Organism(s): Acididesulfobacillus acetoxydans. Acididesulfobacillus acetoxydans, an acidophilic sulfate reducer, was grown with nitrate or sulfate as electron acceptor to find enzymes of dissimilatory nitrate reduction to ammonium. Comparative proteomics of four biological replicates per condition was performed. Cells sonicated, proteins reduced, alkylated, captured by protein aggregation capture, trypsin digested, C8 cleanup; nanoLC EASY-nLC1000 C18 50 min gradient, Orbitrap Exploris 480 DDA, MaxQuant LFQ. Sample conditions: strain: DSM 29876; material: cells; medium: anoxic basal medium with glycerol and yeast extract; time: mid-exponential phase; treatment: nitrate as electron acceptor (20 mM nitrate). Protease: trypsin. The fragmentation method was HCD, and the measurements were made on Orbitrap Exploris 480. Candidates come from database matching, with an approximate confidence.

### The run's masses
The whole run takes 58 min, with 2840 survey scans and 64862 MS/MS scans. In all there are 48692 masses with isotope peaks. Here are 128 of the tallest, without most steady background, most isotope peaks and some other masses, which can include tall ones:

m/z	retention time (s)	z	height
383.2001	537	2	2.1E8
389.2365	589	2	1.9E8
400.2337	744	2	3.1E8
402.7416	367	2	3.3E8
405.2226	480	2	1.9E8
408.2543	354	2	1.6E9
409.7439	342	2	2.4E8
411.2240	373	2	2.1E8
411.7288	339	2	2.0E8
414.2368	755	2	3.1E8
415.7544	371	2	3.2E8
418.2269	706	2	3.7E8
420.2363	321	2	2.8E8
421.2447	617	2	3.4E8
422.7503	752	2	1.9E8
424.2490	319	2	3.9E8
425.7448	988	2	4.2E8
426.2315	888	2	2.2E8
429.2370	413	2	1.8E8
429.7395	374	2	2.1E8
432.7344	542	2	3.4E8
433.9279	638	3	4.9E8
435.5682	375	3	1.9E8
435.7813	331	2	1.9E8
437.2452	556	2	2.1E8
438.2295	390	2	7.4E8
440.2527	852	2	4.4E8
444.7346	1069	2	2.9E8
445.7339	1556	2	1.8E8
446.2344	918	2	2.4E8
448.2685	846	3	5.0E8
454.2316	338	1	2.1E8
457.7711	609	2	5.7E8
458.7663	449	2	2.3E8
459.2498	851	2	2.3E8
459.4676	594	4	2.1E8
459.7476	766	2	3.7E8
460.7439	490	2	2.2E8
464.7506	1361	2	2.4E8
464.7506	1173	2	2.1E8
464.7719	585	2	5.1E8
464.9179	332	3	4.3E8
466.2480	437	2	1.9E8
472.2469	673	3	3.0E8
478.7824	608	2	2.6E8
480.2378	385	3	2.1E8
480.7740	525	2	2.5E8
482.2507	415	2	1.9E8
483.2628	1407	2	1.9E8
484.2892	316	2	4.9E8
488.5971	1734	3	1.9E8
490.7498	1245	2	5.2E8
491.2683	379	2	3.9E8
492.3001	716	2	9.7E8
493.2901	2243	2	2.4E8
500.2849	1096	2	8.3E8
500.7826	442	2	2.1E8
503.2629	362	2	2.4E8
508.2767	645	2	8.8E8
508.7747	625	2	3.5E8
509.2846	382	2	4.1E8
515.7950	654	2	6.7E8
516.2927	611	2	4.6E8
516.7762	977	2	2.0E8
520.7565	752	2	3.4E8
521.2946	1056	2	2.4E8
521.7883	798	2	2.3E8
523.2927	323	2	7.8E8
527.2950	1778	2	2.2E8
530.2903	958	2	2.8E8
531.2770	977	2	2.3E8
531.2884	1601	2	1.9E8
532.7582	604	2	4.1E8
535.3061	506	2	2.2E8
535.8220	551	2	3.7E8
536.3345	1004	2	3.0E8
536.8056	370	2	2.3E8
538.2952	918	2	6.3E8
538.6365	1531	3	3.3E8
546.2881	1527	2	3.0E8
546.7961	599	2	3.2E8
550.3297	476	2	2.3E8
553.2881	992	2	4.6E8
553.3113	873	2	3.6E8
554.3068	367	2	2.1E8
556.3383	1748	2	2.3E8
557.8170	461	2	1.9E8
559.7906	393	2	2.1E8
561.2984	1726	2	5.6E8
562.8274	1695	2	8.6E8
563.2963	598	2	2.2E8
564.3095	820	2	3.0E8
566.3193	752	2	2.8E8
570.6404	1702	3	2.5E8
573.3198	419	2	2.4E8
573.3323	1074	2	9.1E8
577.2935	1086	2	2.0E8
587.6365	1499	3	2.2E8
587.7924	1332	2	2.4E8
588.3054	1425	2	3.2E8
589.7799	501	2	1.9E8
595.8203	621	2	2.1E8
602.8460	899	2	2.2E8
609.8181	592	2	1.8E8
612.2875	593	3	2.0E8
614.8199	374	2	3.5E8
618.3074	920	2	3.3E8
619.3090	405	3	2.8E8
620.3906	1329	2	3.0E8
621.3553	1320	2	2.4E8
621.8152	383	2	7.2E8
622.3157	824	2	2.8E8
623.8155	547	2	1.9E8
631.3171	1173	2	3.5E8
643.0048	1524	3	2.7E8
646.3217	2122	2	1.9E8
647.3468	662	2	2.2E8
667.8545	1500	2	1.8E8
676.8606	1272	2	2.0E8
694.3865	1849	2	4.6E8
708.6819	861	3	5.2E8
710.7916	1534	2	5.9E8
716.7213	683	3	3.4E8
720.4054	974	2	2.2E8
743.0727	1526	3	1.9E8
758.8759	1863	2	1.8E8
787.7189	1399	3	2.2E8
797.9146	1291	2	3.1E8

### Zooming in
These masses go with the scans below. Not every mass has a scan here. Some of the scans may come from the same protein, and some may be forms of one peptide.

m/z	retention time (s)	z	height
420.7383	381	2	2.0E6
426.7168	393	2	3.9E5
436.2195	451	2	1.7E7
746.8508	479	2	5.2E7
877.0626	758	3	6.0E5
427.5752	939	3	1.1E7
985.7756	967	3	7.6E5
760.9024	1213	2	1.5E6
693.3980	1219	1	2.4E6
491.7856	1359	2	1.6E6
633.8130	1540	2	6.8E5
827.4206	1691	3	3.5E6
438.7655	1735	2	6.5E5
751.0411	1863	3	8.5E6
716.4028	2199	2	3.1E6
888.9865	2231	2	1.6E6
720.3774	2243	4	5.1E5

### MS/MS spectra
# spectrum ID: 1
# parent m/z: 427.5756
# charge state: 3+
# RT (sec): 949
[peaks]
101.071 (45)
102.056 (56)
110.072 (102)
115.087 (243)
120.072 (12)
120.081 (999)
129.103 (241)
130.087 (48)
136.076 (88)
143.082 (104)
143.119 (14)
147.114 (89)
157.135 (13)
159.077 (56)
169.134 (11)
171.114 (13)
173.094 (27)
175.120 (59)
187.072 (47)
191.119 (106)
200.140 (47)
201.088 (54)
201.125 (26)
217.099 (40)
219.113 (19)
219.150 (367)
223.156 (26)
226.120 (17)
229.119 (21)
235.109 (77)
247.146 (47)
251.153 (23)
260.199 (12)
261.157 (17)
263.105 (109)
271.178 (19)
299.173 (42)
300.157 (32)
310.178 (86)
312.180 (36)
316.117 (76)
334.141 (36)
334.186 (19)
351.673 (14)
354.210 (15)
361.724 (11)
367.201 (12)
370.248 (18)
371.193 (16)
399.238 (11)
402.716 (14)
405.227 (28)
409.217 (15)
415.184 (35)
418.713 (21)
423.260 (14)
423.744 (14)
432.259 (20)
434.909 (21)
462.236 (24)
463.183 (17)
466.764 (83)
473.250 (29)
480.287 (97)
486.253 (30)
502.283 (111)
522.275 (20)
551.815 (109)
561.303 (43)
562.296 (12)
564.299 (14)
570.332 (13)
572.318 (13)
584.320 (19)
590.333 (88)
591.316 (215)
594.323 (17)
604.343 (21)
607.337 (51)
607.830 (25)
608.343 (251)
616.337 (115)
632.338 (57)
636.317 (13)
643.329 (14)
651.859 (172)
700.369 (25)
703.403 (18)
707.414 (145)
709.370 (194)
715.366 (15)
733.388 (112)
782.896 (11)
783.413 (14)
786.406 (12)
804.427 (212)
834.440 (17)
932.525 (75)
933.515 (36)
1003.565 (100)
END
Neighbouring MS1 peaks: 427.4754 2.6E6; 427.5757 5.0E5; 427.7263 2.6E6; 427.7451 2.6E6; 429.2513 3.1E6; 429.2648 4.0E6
Annotation: imm(F) (120.081), y7 (733.388), y9++ (466.764), y9 (932.525), y1 (175.120), y6 (632.338), y5 (561.303), b2 (201.125), y7++ (367.201)
Peptide: TVFAKTAGLTDR picked at isotope +1
How sure: moderate
Protein: Ketoisovalerate oxidoreductase subunit VorA (DEACI_0622, A0A8S0XAK0), if the peptide is right

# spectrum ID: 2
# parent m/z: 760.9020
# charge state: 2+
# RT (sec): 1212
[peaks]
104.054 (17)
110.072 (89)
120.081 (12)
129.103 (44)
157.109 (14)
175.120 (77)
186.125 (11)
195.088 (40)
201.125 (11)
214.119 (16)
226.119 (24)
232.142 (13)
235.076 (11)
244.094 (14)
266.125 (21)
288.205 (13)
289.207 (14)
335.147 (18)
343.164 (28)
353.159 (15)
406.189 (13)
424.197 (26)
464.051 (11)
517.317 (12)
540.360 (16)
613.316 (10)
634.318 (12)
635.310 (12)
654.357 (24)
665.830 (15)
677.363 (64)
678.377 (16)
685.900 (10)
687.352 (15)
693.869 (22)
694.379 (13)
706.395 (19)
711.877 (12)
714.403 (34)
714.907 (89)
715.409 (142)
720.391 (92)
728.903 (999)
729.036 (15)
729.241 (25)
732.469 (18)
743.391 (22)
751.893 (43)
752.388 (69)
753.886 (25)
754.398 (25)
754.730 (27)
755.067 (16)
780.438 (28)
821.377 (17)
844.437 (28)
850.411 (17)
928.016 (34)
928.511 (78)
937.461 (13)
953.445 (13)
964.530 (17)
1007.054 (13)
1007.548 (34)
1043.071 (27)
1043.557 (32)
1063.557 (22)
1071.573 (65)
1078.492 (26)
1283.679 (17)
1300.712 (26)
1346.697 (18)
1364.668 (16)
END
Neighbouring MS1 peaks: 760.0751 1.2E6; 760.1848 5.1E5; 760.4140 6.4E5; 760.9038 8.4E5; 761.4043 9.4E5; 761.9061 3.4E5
Annotation: precursor-CH4SO++ (728.903), y1 (175.120), precursor-NH3++ (752.388), y5 (677.363), precursor-H2O++ (751.893), b7 (844.437), b7-CH4SO (780.438), b11 (1346.697), imm(M) (104.054), y1-H2O (157.109), y7 (953.445)
Peptide: RNLALM[+15.9949]EPYLER
How sure: strong
Protein: 4Fe-4S ferredoxin, iron-sulphur binding, conserved site (DEACI_1303, A0A8S0X498)
Probable second peptide in the scan: HGASAPLTDPTTQAVKEIERR (3+), giving b2 (195.088), b3 (266.125), b4 (353.159), b5 (424.197), b9 (850.411)

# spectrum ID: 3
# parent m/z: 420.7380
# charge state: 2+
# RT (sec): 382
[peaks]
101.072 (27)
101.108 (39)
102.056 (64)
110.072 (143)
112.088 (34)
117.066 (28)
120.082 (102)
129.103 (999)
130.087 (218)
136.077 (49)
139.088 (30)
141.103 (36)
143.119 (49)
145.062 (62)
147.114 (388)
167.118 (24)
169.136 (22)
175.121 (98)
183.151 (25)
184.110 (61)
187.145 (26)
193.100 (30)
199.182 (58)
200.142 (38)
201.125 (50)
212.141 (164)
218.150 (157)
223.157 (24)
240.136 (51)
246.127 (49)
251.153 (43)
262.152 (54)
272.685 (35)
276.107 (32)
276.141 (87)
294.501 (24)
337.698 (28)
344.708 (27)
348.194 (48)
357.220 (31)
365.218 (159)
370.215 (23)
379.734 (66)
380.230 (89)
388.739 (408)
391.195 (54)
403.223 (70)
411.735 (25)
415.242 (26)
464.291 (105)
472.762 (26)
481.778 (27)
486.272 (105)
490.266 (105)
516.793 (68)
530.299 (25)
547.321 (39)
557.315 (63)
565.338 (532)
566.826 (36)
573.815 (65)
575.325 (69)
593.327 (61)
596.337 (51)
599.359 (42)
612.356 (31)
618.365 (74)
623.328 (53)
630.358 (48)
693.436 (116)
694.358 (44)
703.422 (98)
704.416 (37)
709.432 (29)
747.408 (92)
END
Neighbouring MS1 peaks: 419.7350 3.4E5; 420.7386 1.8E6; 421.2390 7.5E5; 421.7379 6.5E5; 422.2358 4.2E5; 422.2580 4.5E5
Annotation: y1-H2O (129.103), y5 (565.338), precursor-CH4SO++ (388.739), y1 (147.114), y1-NH3 (130.087), b2-CH4SO (212.141), y3 (365.218), y2 (218.150), y6 (693.436), y4 (464.291), imm(F) (120.082), b2 (276.141), b5 (623.328), y2-NH3 (201.125), y3-NH3 (348.194), b6 (694.358), y5-H2O (547.321), imm(K) (101.108), y2-H2O (200.142), precursor-H2O++ (411.735)
Peptide: M[+15.9949]KTVFAK
How sure: very strong
Protein: Ketoisovalerate oxidoreductase subunit VorA (DEACI_0622, A0A8S0XAK0)

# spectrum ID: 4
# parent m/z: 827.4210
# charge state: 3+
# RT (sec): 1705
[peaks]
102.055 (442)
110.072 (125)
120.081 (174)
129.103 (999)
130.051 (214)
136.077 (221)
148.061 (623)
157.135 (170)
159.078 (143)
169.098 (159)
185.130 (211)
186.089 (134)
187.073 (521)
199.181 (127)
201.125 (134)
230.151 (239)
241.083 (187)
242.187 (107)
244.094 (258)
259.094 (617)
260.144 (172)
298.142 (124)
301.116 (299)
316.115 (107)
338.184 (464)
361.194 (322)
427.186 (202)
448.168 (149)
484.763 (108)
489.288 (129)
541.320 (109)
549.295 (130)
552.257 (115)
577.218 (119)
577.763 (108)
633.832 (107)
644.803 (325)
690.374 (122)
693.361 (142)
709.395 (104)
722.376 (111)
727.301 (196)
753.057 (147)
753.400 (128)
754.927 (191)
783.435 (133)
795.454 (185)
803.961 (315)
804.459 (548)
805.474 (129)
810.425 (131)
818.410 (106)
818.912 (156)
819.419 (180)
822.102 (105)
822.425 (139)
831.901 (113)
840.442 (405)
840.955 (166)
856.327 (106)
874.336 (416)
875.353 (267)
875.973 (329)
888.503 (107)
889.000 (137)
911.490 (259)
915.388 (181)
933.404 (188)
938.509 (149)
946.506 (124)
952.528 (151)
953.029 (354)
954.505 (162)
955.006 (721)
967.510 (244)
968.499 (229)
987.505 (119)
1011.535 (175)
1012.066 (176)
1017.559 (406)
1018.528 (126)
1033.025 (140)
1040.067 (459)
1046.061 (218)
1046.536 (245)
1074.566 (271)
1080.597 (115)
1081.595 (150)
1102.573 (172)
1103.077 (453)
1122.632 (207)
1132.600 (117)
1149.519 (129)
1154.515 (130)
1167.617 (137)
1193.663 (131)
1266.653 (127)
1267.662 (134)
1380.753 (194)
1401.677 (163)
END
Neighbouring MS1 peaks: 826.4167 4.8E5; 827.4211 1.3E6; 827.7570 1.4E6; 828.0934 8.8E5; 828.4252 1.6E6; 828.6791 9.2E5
Annotation: y1 (148.061), y2-H2O (259.094), b14++ 13C (804.459), imm(E) (102.055), y9 (874.336), b3 (361.194), b14++ (803.961), int(EGGG) (301.116), int(EGG) (244.094), b8 (967.510), b2 (230.151), imm(Y) (136.077), y1-H2O (130.051), int(PAEE) (427.186), b14-NH3++ (795.454), imm(F) (120.081), b21++ (1102.573), b17++ (952.528), b9 13C (1081.595), y5 (448.168), b11 13C (1267.662), b4 (489.288), b11 (1266.653), int(PAE) (298.142), b12++ (690.374), y6 (577.218), b9 (1080.597), b11++ (633.832), y3-H2O (316.115), y9-H2O (856.327)
Peptide: TKMKPYFALGELKVPAEEGGGEE
How sure: very strong
Protein: Ketoisovalerate oxidoreductase subunit VorA (DEACI_0622, A0A8S0XAK0)

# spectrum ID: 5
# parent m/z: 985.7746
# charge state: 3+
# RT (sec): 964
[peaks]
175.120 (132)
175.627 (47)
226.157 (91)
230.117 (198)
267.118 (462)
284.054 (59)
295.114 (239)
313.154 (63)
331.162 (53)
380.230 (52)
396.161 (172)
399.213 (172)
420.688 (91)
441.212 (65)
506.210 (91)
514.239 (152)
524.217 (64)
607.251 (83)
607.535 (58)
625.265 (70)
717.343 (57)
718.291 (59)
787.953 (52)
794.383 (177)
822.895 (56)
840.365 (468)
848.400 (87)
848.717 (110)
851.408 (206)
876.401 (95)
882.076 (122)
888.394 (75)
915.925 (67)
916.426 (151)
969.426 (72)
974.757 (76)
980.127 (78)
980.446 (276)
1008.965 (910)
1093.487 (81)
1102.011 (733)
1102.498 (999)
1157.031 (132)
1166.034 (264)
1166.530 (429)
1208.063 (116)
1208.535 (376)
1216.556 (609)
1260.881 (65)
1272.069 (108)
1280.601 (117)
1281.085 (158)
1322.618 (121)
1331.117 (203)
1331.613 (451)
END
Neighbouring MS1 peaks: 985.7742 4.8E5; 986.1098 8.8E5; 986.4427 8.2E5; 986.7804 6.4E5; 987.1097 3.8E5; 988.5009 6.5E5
Annotation: y21++ (1008.965), y22++ (1102.011), y24++ (1216.556), y8 (840.365), a2 (267.118), y26++ 13C (1331.613), y23++ 13C (1166.530), y12 (1208.535), y20++ (980.446), y23++ (1166.034), b2 (295.114), y18++ (851.408), y26++ (1331.117), int(TQ) (230.117), y16++ (794.383), y3 (399.213), b3 (396.161), y4 (514.239), y1 (175.120), y23-H2O++ (1157.031), y26-NH3++ (1322.618), y25++ (1280.601), y24-NH3++ (1208.063), y25-NH3++ (1272.069), int(PK) (226.157), y8++ (420.688), b4-H2O (506.210), b5-H2O (607.251), y11-H2O (1093.487), y9 (969.426), b5 (625.265), y19++ (915.925), b4 (524.217), int(TQT-H2O) (313.154), y14++ (717.343), y17++ (822.895), int(TQT) (331.162), int(PGPK) (380.230)
Peptide: MYTQTQWGEEGGPGPKPAAEPGGDDSHR
How sure: very strong
Protein: 4Fe-4S ferredoxin, iron-sulphur binding, conserved site (DEACI_1303, A0A8S0X498)

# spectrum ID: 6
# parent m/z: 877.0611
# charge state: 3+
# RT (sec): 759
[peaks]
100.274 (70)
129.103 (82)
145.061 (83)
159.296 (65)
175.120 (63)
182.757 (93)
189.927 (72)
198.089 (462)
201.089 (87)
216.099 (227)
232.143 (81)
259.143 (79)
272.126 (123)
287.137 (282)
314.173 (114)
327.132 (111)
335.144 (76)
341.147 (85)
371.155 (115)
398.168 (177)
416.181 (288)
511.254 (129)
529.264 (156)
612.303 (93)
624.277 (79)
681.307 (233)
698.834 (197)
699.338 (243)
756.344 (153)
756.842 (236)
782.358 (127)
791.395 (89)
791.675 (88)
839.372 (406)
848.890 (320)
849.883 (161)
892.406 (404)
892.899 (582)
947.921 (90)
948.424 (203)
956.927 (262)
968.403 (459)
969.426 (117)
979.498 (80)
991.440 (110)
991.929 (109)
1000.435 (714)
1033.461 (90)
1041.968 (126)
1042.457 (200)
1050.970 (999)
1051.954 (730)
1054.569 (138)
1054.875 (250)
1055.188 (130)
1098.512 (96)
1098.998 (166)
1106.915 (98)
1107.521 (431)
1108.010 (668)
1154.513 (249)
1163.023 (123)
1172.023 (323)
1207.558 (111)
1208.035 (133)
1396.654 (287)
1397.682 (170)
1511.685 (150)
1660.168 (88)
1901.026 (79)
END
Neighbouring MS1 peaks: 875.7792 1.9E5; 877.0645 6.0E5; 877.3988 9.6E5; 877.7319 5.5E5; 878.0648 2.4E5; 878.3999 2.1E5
Annotation: y22++ (1050.970), y21++ (1000.435), b3-H2O (198.089), y10 (968.403), y23++ (1107.521), y9 (839.372), y19++ (892.406), y24++ (1172.023), y18++ (848.890), b5 (416.181), y15 (1396.654), b4 (287.137), y20++ (956.927), y12 (1154.513), b8-H2O (699.338), y16++ 13C (756.842), y7 (681.307), b3 (216.099), y20-NH3++ (948.424), y22-NH3++ (1042.457), y15++ (698.834), b5-H2O (398.168), y23-NH3++ (1098.998), b6 (529.264), y16++ (756.344), y16 (1511.685), b6-H2O (511.254), y8 (782.358), y22-H2O++ (1041.968), y24-H2O++ (1163.023), int(AAE) (272.126), int(AEL) (314.173), y25++ (1207.558), y21-H2O++ (991.440), y21-NH3++ (991.929), y23-H2O++ (1098.512), b7-H2O (612.303), y20-H2O++ (947.921), int(AE) (201.089), y7++ (341.147), b2 (145.061), y2 (232.143), a4 (259.143), y6 (624.277), y1 (175.120)
Peptide: GSAAELTSESGQN[+0.9840]GGKSVEGTGSSSMGR
How sure: very strong
Protein: 4Fe-4S ferredoxin, iron-sulphur binding, conserved site (DEACI_1303, A0A8S0X498)

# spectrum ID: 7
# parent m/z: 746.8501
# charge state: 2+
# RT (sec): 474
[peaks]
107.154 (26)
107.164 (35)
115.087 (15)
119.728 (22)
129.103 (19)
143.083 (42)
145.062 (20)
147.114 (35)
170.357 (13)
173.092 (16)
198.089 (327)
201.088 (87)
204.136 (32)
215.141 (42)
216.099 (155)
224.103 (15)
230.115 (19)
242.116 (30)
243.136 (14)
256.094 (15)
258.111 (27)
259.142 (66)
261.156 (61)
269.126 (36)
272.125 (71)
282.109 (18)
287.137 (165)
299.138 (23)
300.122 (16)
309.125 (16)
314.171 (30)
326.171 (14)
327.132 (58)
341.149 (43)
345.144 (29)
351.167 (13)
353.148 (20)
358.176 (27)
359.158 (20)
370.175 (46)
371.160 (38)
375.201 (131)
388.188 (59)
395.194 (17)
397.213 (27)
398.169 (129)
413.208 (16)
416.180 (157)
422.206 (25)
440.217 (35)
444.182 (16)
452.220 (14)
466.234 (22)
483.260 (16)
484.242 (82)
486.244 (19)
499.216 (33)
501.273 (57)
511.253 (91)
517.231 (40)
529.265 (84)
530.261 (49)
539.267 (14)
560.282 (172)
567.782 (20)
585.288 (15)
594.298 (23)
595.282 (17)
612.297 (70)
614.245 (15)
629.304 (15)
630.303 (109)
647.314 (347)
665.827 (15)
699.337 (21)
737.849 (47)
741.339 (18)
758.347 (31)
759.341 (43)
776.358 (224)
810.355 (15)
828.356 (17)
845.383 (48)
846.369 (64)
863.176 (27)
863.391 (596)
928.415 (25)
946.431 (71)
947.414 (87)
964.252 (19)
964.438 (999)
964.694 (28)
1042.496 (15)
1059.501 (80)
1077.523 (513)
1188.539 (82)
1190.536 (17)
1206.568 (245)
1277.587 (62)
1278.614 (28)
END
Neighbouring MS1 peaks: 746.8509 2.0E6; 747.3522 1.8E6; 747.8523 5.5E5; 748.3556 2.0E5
Against scan 6, the neutral mass is about 1136.48 Da lighter. Shared peaks include that scan's b2, b3, b4, b5 and b6. Shifted by that mass: that scan's y16 to 375.201 (y4 here).
Annotation: y10 (964.438), y9 (863.391), y11 (1077.523), y7 (647.314), b3-H2O (198.089), y12 (1206.568), y8 (776.358), y6 (560.282), b4 (287.137), b5 (416.180), b3 (216.099), y4 (375.201), b5-H2O (398.169), b6-H2O (511.253), y10-NH3 (947.414), int(AE) (201.088), b6 (529.265), int(AAE) (272.125), y10-H2O (946.431), b7-H2O (612.297), a4 (259.142), y9-NH3 (846.369), y3 (261.156), a5 (388.188), a6 (501.273), y11-H2O++ (530.261), y9-H2O (845.383), precursor-H2O++ (737.849), int(LT) (215.141), int(AA) (143.083), b4-H2O (269.126), y1 (147.114), y2 (204.136), y8-H2O (758.347), int(AEL) (314.171), y4-NH3 (358.176), b8-H2O (699.337), int(SAAE) (359.158), b2 (145.062), int(SAA) (230.115), y1-H2O (129.103), int(AE-CO) (173.092), y7-H2O (629.304), int(AA-CO) (115.087), y11++ (539.267), int(EL) (243.136)
Peptide: GSAAELTSESGQNGGK
How sure: very strong
Protein: 4Fe-4S ferredoxin, iron-sulphur binding, conserved site (DEACI_1303, A0A8S0X498)

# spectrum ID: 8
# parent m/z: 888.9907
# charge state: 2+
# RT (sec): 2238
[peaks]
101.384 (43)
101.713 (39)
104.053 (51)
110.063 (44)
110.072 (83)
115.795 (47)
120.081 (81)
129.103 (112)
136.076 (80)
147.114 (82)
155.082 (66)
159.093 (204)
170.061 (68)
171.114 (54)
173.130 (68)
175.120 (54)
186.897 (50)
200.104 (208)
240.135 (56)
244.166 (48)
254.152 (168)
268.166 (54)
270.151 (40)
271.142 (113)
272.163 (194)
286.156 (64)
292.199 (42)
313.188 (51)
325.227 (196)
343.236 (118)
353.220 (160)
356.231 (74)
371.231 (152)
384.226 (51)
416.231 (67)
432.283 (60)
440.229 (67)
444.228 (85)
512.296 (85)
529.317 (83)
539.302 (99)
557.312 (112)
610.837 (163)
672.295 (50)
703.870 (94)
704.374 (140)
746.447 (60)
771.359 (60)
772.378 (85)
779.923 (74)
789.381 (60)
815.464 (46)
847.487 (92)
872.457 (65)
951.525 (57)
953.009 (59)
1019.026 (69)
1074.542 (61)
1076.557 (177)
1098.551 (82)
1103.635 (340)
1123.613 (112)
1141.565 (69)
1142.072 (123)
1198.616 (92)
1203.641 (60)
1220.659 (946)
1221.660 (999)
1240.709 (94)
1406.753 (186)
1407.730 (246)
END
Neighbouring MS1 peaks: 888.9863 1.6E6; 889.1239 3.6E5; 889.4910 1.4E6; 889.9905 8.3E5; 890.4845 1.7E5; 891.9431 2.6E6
Annotation: y11 13C (1221.660), y11 (1220.659), imm(W) (159.093), b3 (272.163), y12 (1406.753), b3-H2O (254.152), y11++ (610.837), b4-H2O (353.220), b4 (371.231), y12++ 13C (704.374), a4 (343.236), y1-H2O (129.103), b5 (557.312), y10 (1123.613), b5-H2O (539.302), y12++ (703.870), y8 (847.487), int(GTVW) (444.228), a5 (529.317), y1 (147.114), imm(F) (120.081), y7 (746.447), y11-NH3 (1203.641), y4 (432.283), b2 (171.114), a3 (244.166)
Peptide: LGTVWPEFTNTVLATK
How sure: very strong
Protein: 4Fe-4S ferredoxin, iron-sulphur binding, conserved site (DEACI_1303, A0A8S0X498)
Probable second peptide in the scan: AGAALMDMEFLQFHPTAIHLAGAPR (3+), giving y1 (175.120), b3 (200.104), b4 (271.142), b5 (384.226), y11 (1103.635), y12 (1240.709)

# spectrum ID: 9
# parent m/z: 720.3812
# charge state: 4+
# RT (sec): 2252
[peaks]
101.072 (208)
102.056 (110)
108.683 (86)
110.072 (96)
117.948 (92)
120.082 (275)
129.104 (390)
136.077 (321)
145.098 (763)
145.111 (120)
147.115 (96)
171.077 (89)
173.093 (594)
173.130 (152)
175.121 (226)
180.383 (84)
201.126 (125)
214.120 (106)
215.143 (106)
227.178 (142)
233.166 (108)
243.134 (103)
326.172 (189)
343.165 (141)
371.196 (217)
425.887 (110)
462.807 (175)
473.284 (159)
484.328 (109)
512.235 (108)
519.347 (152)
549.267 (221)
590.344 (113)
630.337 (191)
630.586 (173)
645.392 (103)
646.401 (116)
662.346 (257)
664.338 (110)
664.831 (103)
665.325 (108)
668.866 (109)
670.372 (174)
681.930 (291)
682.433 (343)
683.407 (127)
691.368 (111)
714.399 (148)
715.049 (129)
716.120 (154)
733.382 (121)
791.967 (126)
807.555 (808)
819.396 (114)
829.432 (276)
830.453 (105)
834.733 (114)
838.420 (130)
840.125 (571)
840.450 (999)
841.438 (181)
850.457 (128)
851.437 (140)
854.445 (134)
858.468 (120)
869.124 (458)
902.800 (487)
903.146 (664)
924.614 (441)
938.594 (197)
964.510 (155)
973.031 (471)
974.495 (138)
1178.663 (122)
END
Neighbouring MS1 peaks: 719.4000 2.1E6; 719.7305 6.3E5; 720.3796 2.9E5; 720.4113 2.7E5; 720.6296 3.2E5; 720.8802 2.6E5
Annotation: a2 (145.098), b2 (173.093), y22+++ (840.125), y24+++ (902.800), y23+++ (869.124), y8 (924.614), y6-NH3 (682.433), imm(Y) (136.077), y12++ (681.930), y1 (175.121), imm(Q) (101.072), int(PLD) (326.172), y8++ (462.807), y4 (473.284), precursor-NH3++++ (716.120), y9++ (519.347), b4-H2O (343.165), y14++ (791.967), imm(E) (102.056)
Peptide: TATSPYGRDESMGYPLDLPKLLAQVR
How sure: strong
Protein: Ketoisovalerate oxidoreductase subunit VorA (DEACI_0622, A0A8S0XAK0)

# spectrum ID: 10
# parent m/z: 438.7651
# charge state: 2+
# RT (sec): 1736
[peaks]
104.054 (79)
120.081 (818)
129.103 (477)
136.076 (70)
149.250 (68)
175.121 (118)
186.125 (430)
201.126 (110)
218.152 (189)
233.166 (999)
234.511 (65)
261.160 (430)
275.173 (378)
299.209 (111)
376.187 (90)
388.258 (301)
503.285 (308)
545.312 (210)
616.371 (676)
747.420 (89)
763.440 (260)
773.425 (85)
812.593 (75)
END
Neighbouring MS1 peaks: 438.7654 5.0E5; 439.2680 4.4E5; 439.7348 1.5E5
Annotation: a2 (233.166), imm(F) (120.081), y6 (616.371), int(GK) (186.125), b2 (261.160), y3 (275.173), y5 (503.285), y4 (388.258), y7 (763.440), y2 (218.152), int(IGK) (299.209), y2-NH3 (201.126), int(FLD) (376.187)
Peptide: LFLDIGKA
How sure: very strong
Protein: HTH domain protein (DEACI_1286, A0A8S0WIM2)

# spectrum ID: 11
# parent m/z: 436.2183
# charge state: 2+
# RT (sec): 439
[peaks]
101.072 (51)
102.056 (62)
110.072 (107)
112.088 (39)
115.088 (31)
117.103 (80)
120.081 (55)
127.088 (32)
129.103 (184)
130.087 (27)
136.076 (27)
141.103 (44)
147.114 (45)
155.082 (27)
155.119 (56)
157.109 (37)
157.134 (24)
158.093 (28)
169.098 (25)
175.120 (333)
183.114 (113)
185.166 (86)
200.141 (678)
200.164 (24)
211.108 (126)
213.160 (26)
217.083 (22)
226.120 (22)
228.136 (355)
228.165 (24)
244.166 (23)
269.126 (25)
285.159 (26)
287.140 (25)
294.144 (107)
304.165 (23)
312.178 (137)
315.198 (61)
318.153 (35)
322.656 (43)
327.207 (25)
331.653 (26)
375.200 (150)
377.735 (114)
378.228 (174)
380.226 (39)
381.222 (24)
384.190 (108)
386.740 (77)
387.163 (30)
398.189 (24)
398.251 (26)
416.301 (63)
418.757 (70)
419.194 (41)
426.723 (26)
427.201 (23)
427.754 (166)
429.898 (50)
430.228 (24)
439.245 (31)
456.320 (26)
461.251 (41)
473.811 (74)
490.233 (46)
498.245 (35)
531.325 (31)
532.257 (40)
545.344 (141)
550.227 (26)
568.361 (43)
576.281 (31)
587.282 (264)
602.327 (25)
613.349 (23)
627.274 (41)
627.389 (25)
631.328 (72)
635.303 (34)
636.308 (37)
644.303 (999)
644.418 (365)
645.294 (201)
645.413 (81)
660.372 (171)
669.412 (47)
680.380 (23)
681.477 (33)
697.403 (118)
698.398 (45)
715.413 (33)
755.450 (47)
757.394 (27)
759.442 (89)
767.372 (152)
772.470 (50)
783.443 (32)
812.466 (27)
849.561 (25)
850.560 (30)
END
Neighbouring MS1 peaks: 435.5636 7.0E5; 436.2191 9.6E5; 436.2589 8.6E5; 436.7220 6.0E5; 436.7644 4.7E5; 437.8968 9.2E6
Annotation: y6 (644.303), a2 (200.141), b2 (228.136), y1 (175.120), y5 (587.282), y3 (375.200), b2-NH3 (211.108), y5++ (294.144), imm(E) (102.056), y4 (490.233), y6++ (322.656), y6-NH3 (627.274), imm(R-NH3) (112.088), y1-H2O (157.109), y1-NH3 (158.093), y7 (757.394), b3 (285.159), y2-NH3 (287.140), y2 (304.165)
Peptide: NLGPDAER
How sure: very strong
Protein: 4Fe-4S ferredoxin, iron-sulphur binding, conserved site (DEACI_1303, A0A8S0X498)

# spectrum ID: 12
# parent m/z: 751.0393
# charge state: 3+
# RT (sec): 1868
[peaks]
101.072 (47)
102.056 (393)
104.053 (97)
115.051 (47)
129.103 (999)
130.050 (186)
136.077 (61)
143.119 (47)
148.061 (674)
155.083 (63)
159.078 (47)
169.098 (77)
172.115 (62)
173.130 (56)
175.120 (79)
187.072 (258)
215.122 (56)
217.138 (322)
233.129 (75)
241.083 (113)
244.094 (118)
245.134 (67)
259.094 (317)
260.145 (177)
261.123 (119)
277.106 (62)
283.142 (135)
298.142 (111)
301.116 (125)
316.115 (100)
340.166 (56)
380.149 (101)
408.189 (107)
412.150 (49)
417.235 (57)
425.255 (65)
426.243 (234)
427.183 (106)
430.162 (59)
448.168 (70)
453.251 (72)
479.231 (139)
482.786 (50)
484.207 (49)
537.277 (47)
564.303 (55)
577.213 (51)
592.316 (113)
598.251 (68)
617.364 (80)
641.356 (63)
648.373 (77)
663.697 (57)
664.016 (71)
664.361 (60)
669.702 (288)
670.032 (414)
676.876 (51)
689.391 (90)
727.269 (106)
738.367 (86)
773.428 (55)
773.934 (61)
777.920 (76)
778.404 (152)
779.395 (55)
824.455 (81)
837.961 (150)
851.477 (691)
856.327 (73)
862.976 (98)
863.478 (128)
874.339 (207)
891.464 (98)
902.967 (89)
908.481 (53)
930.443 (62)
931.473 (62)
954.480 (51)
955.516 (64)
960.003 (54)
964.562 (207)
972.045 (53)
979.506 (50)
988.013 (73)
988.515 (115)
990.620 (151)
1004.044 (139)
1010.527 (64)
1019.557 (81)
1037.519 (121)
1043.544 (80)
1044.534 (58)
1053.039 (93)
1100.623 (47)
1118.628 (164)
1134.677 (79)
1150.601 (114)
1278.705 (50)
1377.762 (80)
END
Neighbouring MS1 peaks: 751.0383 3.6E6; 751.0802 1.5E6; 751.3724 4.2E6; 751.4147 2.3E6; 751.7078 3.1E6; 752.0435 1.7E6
Against scan 4, this peptide measures about 229.15 Da lighter. Shared peaks include that scan's y1, y5, y6 and y9. Moved by the same mass, divided by the ion's charge: that scan's b4 to 260.145 (b2 here), b8 to 738.367 (b6 here), b11 to 1037.519 (b9 here), b14++ to 689.391 (b12++ here), b17++ to 837.961 (b15++ here).
Annotation: y1 (148.061), imm(E) (102.056), y2-H2O (259.094), y9 (874.339), y1-H2O (130.050), b2 (260.145), b15++ (837.961), int(PYFA) (479.231), int(EGGG) (301.116), b9 (1037.519), int(EGG) (244.094), b19++ 13C (988.515), b10 (1150.601), int(PYFAL) (592.316), int(PAE) (298.142), int(PAEE) (427.183), y3-H2O (316.115), b8-NH3 (891.464), imm(M) (104.053), b12++ (689.391), b6 (738.367), b20-H2O++ (1043.544), b12 (1377.762), y9-H2O (856.327), b19++ (988.013), y5 (448.168), y2 (277.106), b14++ 13C (773.934), imm(Y) (136.077), y5-H2O (430.162), b3-NH3 (340.166), b14++ (773.428), b8 (908.481), y6 (577.213), b19-NH3++ (979.506), b11 (1278.705), int(PAEEG) (484.207)
Peptide: MKPYFALGELKVPAEEGGGEE
How sure: very strong
Protein: Ketoisovalerate oxidoreductase subunit VorA (DEACI_0622, A0A8S0XAK0)

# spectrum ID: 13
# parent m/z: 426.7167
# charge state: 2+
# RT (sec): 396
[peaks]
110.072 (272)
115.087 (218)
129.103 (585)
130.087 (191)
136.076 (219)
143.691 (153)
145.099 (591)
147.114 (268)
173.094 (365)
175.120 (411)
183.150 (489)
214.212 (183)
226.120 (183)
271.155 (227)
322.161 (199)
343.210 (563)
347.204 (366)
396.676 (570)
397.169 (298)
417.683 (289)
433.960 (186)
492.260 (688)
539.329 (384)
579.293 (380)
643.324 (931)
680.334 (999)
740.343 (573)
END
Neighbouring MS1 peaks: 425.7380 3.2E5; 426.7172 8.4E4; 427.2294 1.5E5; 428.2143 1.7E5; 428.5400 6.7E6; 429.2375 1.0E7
Annotation: y6 (680.334), y4 (492.260), a2 (145.099), y1 (175.120), y5 (579.293), b2 (173.094), imm(Y) (136.076)
Peptide: TATSPYGR
How sure: very strong
Protein: Ketoisovalerate oxidoreductase subunit VorA (DEACI_0622, A0A8S0XAK0)

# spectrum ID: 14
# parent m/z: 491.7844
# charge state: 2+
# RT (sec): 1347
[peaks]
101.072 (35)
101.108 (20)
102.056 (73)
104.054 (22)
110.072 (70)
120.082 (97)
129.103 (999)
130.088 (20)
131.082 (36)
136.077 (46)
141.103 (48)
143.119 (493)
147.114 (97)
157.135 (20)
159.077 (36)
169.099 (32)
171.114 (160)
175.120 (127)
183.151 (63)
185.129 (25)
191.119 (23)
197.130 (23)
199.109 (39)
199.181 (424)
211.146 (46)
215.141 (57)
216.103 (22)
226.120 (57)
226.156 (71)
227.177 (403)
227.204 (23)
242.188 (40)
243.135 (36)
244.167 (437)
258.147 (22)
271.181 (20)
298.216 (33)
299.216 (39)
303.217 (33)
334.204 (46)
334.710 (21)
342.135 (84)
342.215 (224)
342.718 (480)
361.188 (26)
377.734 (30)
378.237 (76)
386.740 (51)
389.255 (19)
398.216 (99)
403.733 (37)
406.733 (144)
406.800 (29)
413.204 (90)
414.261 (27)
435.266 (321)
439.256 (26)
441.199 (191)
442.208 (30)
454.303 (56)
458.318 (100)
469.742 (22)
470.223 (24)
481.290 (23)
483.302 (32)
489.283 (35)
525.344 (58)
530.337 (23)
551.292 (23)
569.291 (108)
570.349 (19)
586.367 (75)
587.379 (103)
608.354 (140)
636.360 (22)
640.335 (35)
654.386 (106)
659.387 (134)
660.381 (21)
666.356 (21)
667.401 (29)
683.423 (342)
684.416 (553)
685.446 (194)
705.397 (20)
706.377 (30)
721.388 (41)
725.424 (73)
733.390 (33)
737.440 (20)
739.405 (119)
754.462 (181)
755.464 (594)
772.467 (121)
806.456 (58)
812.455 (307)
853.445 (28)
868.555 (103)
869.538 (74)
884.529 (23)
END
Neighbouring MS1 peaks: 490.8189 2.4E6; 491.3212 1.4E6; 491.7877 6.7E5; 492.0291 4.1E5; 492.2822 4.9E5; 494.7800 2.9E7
Annotation: y1-H2O (129.103), a2 (143.119), y2 (244.167), y8 (812.455), b2 (171.114), y8++ (406.733), b8 (739.405), y6 (654.386), y8-NH3++ (398.216), y1 (147.114), y7 (725.424), imm(E) (102.056), y2-H2O (226.156), y5 (525.344), y4 (454.303), b8-H2O (721.388), b3 (258.147), imm(K) (101.108), y1-NH3 (130.088)
Peptide: GISAEAPLPK
How sure: very strong
Protein: 4Fe-4S ferredoxin, iron-sulphur binding, conserved site (DEACI_1303, A0A8S0X498)

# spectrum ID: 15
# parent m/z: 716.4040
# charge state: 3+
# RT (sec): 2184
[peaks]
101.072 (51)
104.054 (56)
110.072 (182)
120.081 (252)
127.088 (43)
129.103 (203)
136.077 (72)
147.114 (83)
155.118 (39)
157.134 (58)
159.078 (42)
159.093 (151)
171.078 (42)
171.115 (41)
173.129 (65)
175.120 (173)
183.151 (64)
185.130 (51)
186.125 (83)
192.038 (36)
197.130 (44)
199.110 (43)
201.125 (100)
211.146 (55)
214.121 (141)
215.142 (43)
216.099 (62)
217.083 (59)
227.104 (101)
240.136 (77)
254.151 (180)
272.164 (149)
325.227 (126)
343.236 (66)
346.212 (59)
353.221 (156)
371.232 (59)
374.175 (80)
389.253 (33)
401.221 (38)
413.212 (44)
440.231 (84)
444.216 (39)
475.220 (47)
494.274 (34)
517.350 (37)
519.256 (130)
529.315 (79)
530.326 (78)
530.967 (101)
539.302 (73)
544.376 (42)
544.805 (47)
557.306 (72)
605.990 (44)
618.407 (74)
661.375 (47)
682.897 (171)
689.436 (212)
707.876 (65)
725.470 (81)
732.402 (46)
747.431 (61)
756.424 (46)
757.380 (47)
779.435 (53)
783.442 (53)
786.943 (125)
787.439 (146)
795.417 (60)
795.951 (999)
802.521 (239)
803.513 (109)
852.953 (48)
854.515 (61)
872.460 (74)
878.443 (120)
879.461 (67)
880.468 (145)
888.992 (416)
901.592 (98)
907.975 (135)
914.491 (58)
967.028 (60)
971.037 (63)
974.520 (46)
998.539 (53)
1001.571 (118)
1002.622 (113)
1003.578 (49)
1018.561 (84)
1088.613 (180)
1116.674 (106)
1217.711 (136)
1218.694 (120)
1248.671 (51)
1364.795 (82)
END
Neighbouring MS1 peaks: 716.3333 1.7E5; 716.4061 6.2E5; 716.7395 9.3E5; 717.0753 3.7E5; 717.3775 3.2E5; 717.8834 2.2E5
Against scan 8, the neutral mass is about 370.22 Da heavier. Shared peaks include scan 8's b2, b3, b4 and b5. Shifted by that mass, divided by the ion's charge: scan 8's y1 to 517.350 (y4 here), y4 to 802.521 (y7 here), y7 to 1116.674 (y10 here), y8 to 1217.711 (y11 here), y11++ to 795.951 (y14++ here).
Annotation: y14++ (795.951), y15++ (888.992), imm(F) (120.081), y7 (802.521), y6 (689.436), b3-H2O (254.151), y1 (175.120), y12++ (682.897), b4-H2O (353.221), imm(W) (159.093), b3 (272.164), y14-NH3++ (787.439), y15-NH3++ (880.468), y11 (1217.711), y14-H2O++ (786.943), y9 (1002.622), y10 (1116.674), int(PE) (227.104), int(TV) (201.125), y8 (901.592), y3-H2O++ (186.125), y12 (1364.795), int(PEF) (374.175), a5 (529.315), y5 (618.407), b5-H2O (539.302), b5 (557.306), a4 (343.236), int(TV-CO) (173.129), int(TN) (216.099), y13++ (747.431), b4 (371.232), int(LA-CO) (157.134), int(LA) (185.130), int(PEFT) (475.220), int(LT-H2O) (197.130), int(PE-CO) (199.110), int(LT) (215.142), int(GT) (159.078), b2 (171.115), y4 (517.350), y3 (389.253)
Peptide: LGTVWPEFTNTVLATKLTR
How sure: very strong
Protein: 4Fe-4S ferredoxin, iron-sulphur binding, conserved site (DEACI_1303, A0A8S0X498)

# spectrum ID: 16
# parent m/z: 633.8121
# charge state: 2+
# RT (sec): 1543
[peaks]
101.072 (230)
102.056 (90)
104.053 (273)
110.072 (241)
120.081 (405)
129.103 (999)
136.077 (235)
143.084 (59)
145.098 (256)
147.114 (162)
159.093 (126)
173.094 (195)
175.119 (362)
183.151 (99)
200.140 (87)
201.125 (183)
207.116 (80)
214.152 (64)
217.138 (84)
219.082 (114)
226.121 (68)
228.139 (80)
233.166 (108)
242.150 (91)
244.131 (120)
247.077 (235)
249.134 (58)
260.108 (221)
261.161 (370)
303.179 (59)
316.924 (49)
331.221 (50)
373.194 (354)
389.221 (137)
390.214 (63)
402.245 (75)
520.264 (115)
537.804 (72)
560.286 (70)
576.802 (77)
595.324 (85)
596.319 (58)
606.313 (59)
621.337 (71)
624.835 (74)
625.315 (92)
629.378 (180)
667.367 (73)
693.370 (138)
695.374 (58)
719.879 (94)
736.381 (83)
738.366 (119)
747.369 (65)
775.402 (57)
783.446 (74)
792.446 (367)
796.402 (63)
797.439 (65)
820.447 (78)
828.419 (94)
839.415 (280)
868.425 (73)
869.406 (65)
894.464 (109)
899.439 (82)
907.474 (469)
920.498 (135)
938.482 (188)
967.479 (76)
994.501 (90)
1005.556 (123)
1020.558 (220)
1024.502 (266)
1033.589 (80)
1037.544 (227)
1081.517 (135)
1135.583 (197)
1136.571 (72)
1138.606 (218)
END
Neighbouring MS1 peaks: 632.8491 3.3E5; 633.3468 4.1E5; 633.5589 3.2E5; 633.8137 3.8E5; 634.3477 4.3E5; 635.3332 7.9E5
Annotation: y7 (907.474), y6 (792.446), y1 (175.119), imm(M) (104.053), b2 (247.077), imm(Y) (136.077), imm(Q) (101.072), y8 (1020.558), y9 (1135.583), y5 (629.378), a2 (219.082), precursor-NH3++ (625.315), y3 (402.245), y2 (303.179), y6-NH3 (775.402)
Peptide: MDIDYNLVQR
How sure: very strong
Protein: Uncharacterized protein (DEACI_1818, A0A8S0Y2T4)
Probable second peptide in the scan: TAATDGYNAIQVGFGEKR (3+), giving b2 (173.094), b3 (244.131), y6 (693.370), y8 (920.498), y9 (1033.589)

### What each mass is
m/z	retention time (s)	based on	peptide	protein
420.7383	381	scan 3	M[+15.9949]KTVFAK	Ketoisovalerate oxidoreductase subunit VorA (A0A8S0XAK0)
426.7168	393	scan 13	TATSPYGR	Ketoisovalerate oxidoreductase subunit VorA (A0A8S0XAK0)
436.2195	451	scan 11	NLGPDAER	4Fe-4S ferredoxin, iron-sulphur binding, conserved site (A0A8S0X498)
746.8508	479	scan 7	GSAAELTSESGQNGGK	4Fe-4S ferredoxin, iron-sulphur binding, conserved site (A0A8S0X498)
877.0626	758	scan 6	GSAAELTSESGQN[+0.9840]GGKSVEGTGSSSMGR	4Fe-4S ferredoxin, iron-sulphur binding, conserved site (A0A8S0X498)
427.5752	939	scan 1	TVFAKTAGLTDR picked at isotope +1 (uncertain)	Ketoisovalerate oxidoreductase subunit VorA (A0A8S0XAK0), if the peptide is right
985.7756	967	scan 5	MYTQTQWGEEGGPGPKPAAEPGGDDSHR	4Fe-4S ferredoxin, iron-sulphur binding, conserved site (A0A8S0X498)
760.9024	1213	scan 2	RNLALM[+15.9949]EPYLER	4Fe-4S ferredoxin, iron-sulphur binding, conserved site (A0A8S0X498)
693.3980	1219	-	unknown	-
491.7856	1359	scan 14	GISAEAPLPK	4Fe-4S ferredoxin, iron-sulphur binding, conserved site (A0A8S0X498)
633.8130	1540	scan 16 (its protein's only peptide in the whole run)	MDIDYNLVQR	Uncharacterized protein (A0A8S0Y2T4) (rests on one peptide)
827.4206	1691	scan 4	TKMKPYFALGELKVPAEEGGGEE	Ketoisovalerate oxidoreductase subunit VorA (A0A8S0XAK0)
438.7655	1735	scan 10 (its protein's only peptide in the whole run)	LFLDIGKA	HTH domain protein (A0A8S0WIM2) (rests on one peptide)
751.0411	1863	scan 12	MKPYFALGELKVPAEEGGGEE	Ketoisovalerate oxidoreductase subunit VorA (A0A8S0XAK0)
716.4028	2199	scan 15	LGTVWPEFTNTVLATKLTR	4Fe-4S ferredoxin, iron-sulphur binding, conserved site (A0A8S0X498)
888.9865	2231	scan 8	LGTVWPEFTNTVLATK	4Fe-4S ferredoxin, iron-sulphur binding, conserved site (A0A8S0X498)
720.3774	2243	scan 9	TATSPYGRDESMGYPLDLPKLLAQVR	Ketoisovalerate oxidoreductase subunit VorA (A0A8S0XAK0)

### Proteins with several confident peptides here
- Scans 2, 5, 6, 7, 8, 11, 14 and 15: 8 peptides of 4Fe-4S ferredoxin, iron-sulphur binding, conserved site (DEACI_1303, A0A8S0X498). These scans cover residues 1-28, 64-71, 142-160, 168-177, 187-214 and 288-299 of its 472 residues.
- Scans 3, 4, 9, 12 and 13: 5 peptides of Ketoisovalerate oxidoreductase subunit VorA (DEACI_0622, A0A8S0XAK0). These scans cover residues 1-7, 142-167 and 229-251 of its 251 residues. Scan 1 may belong here too.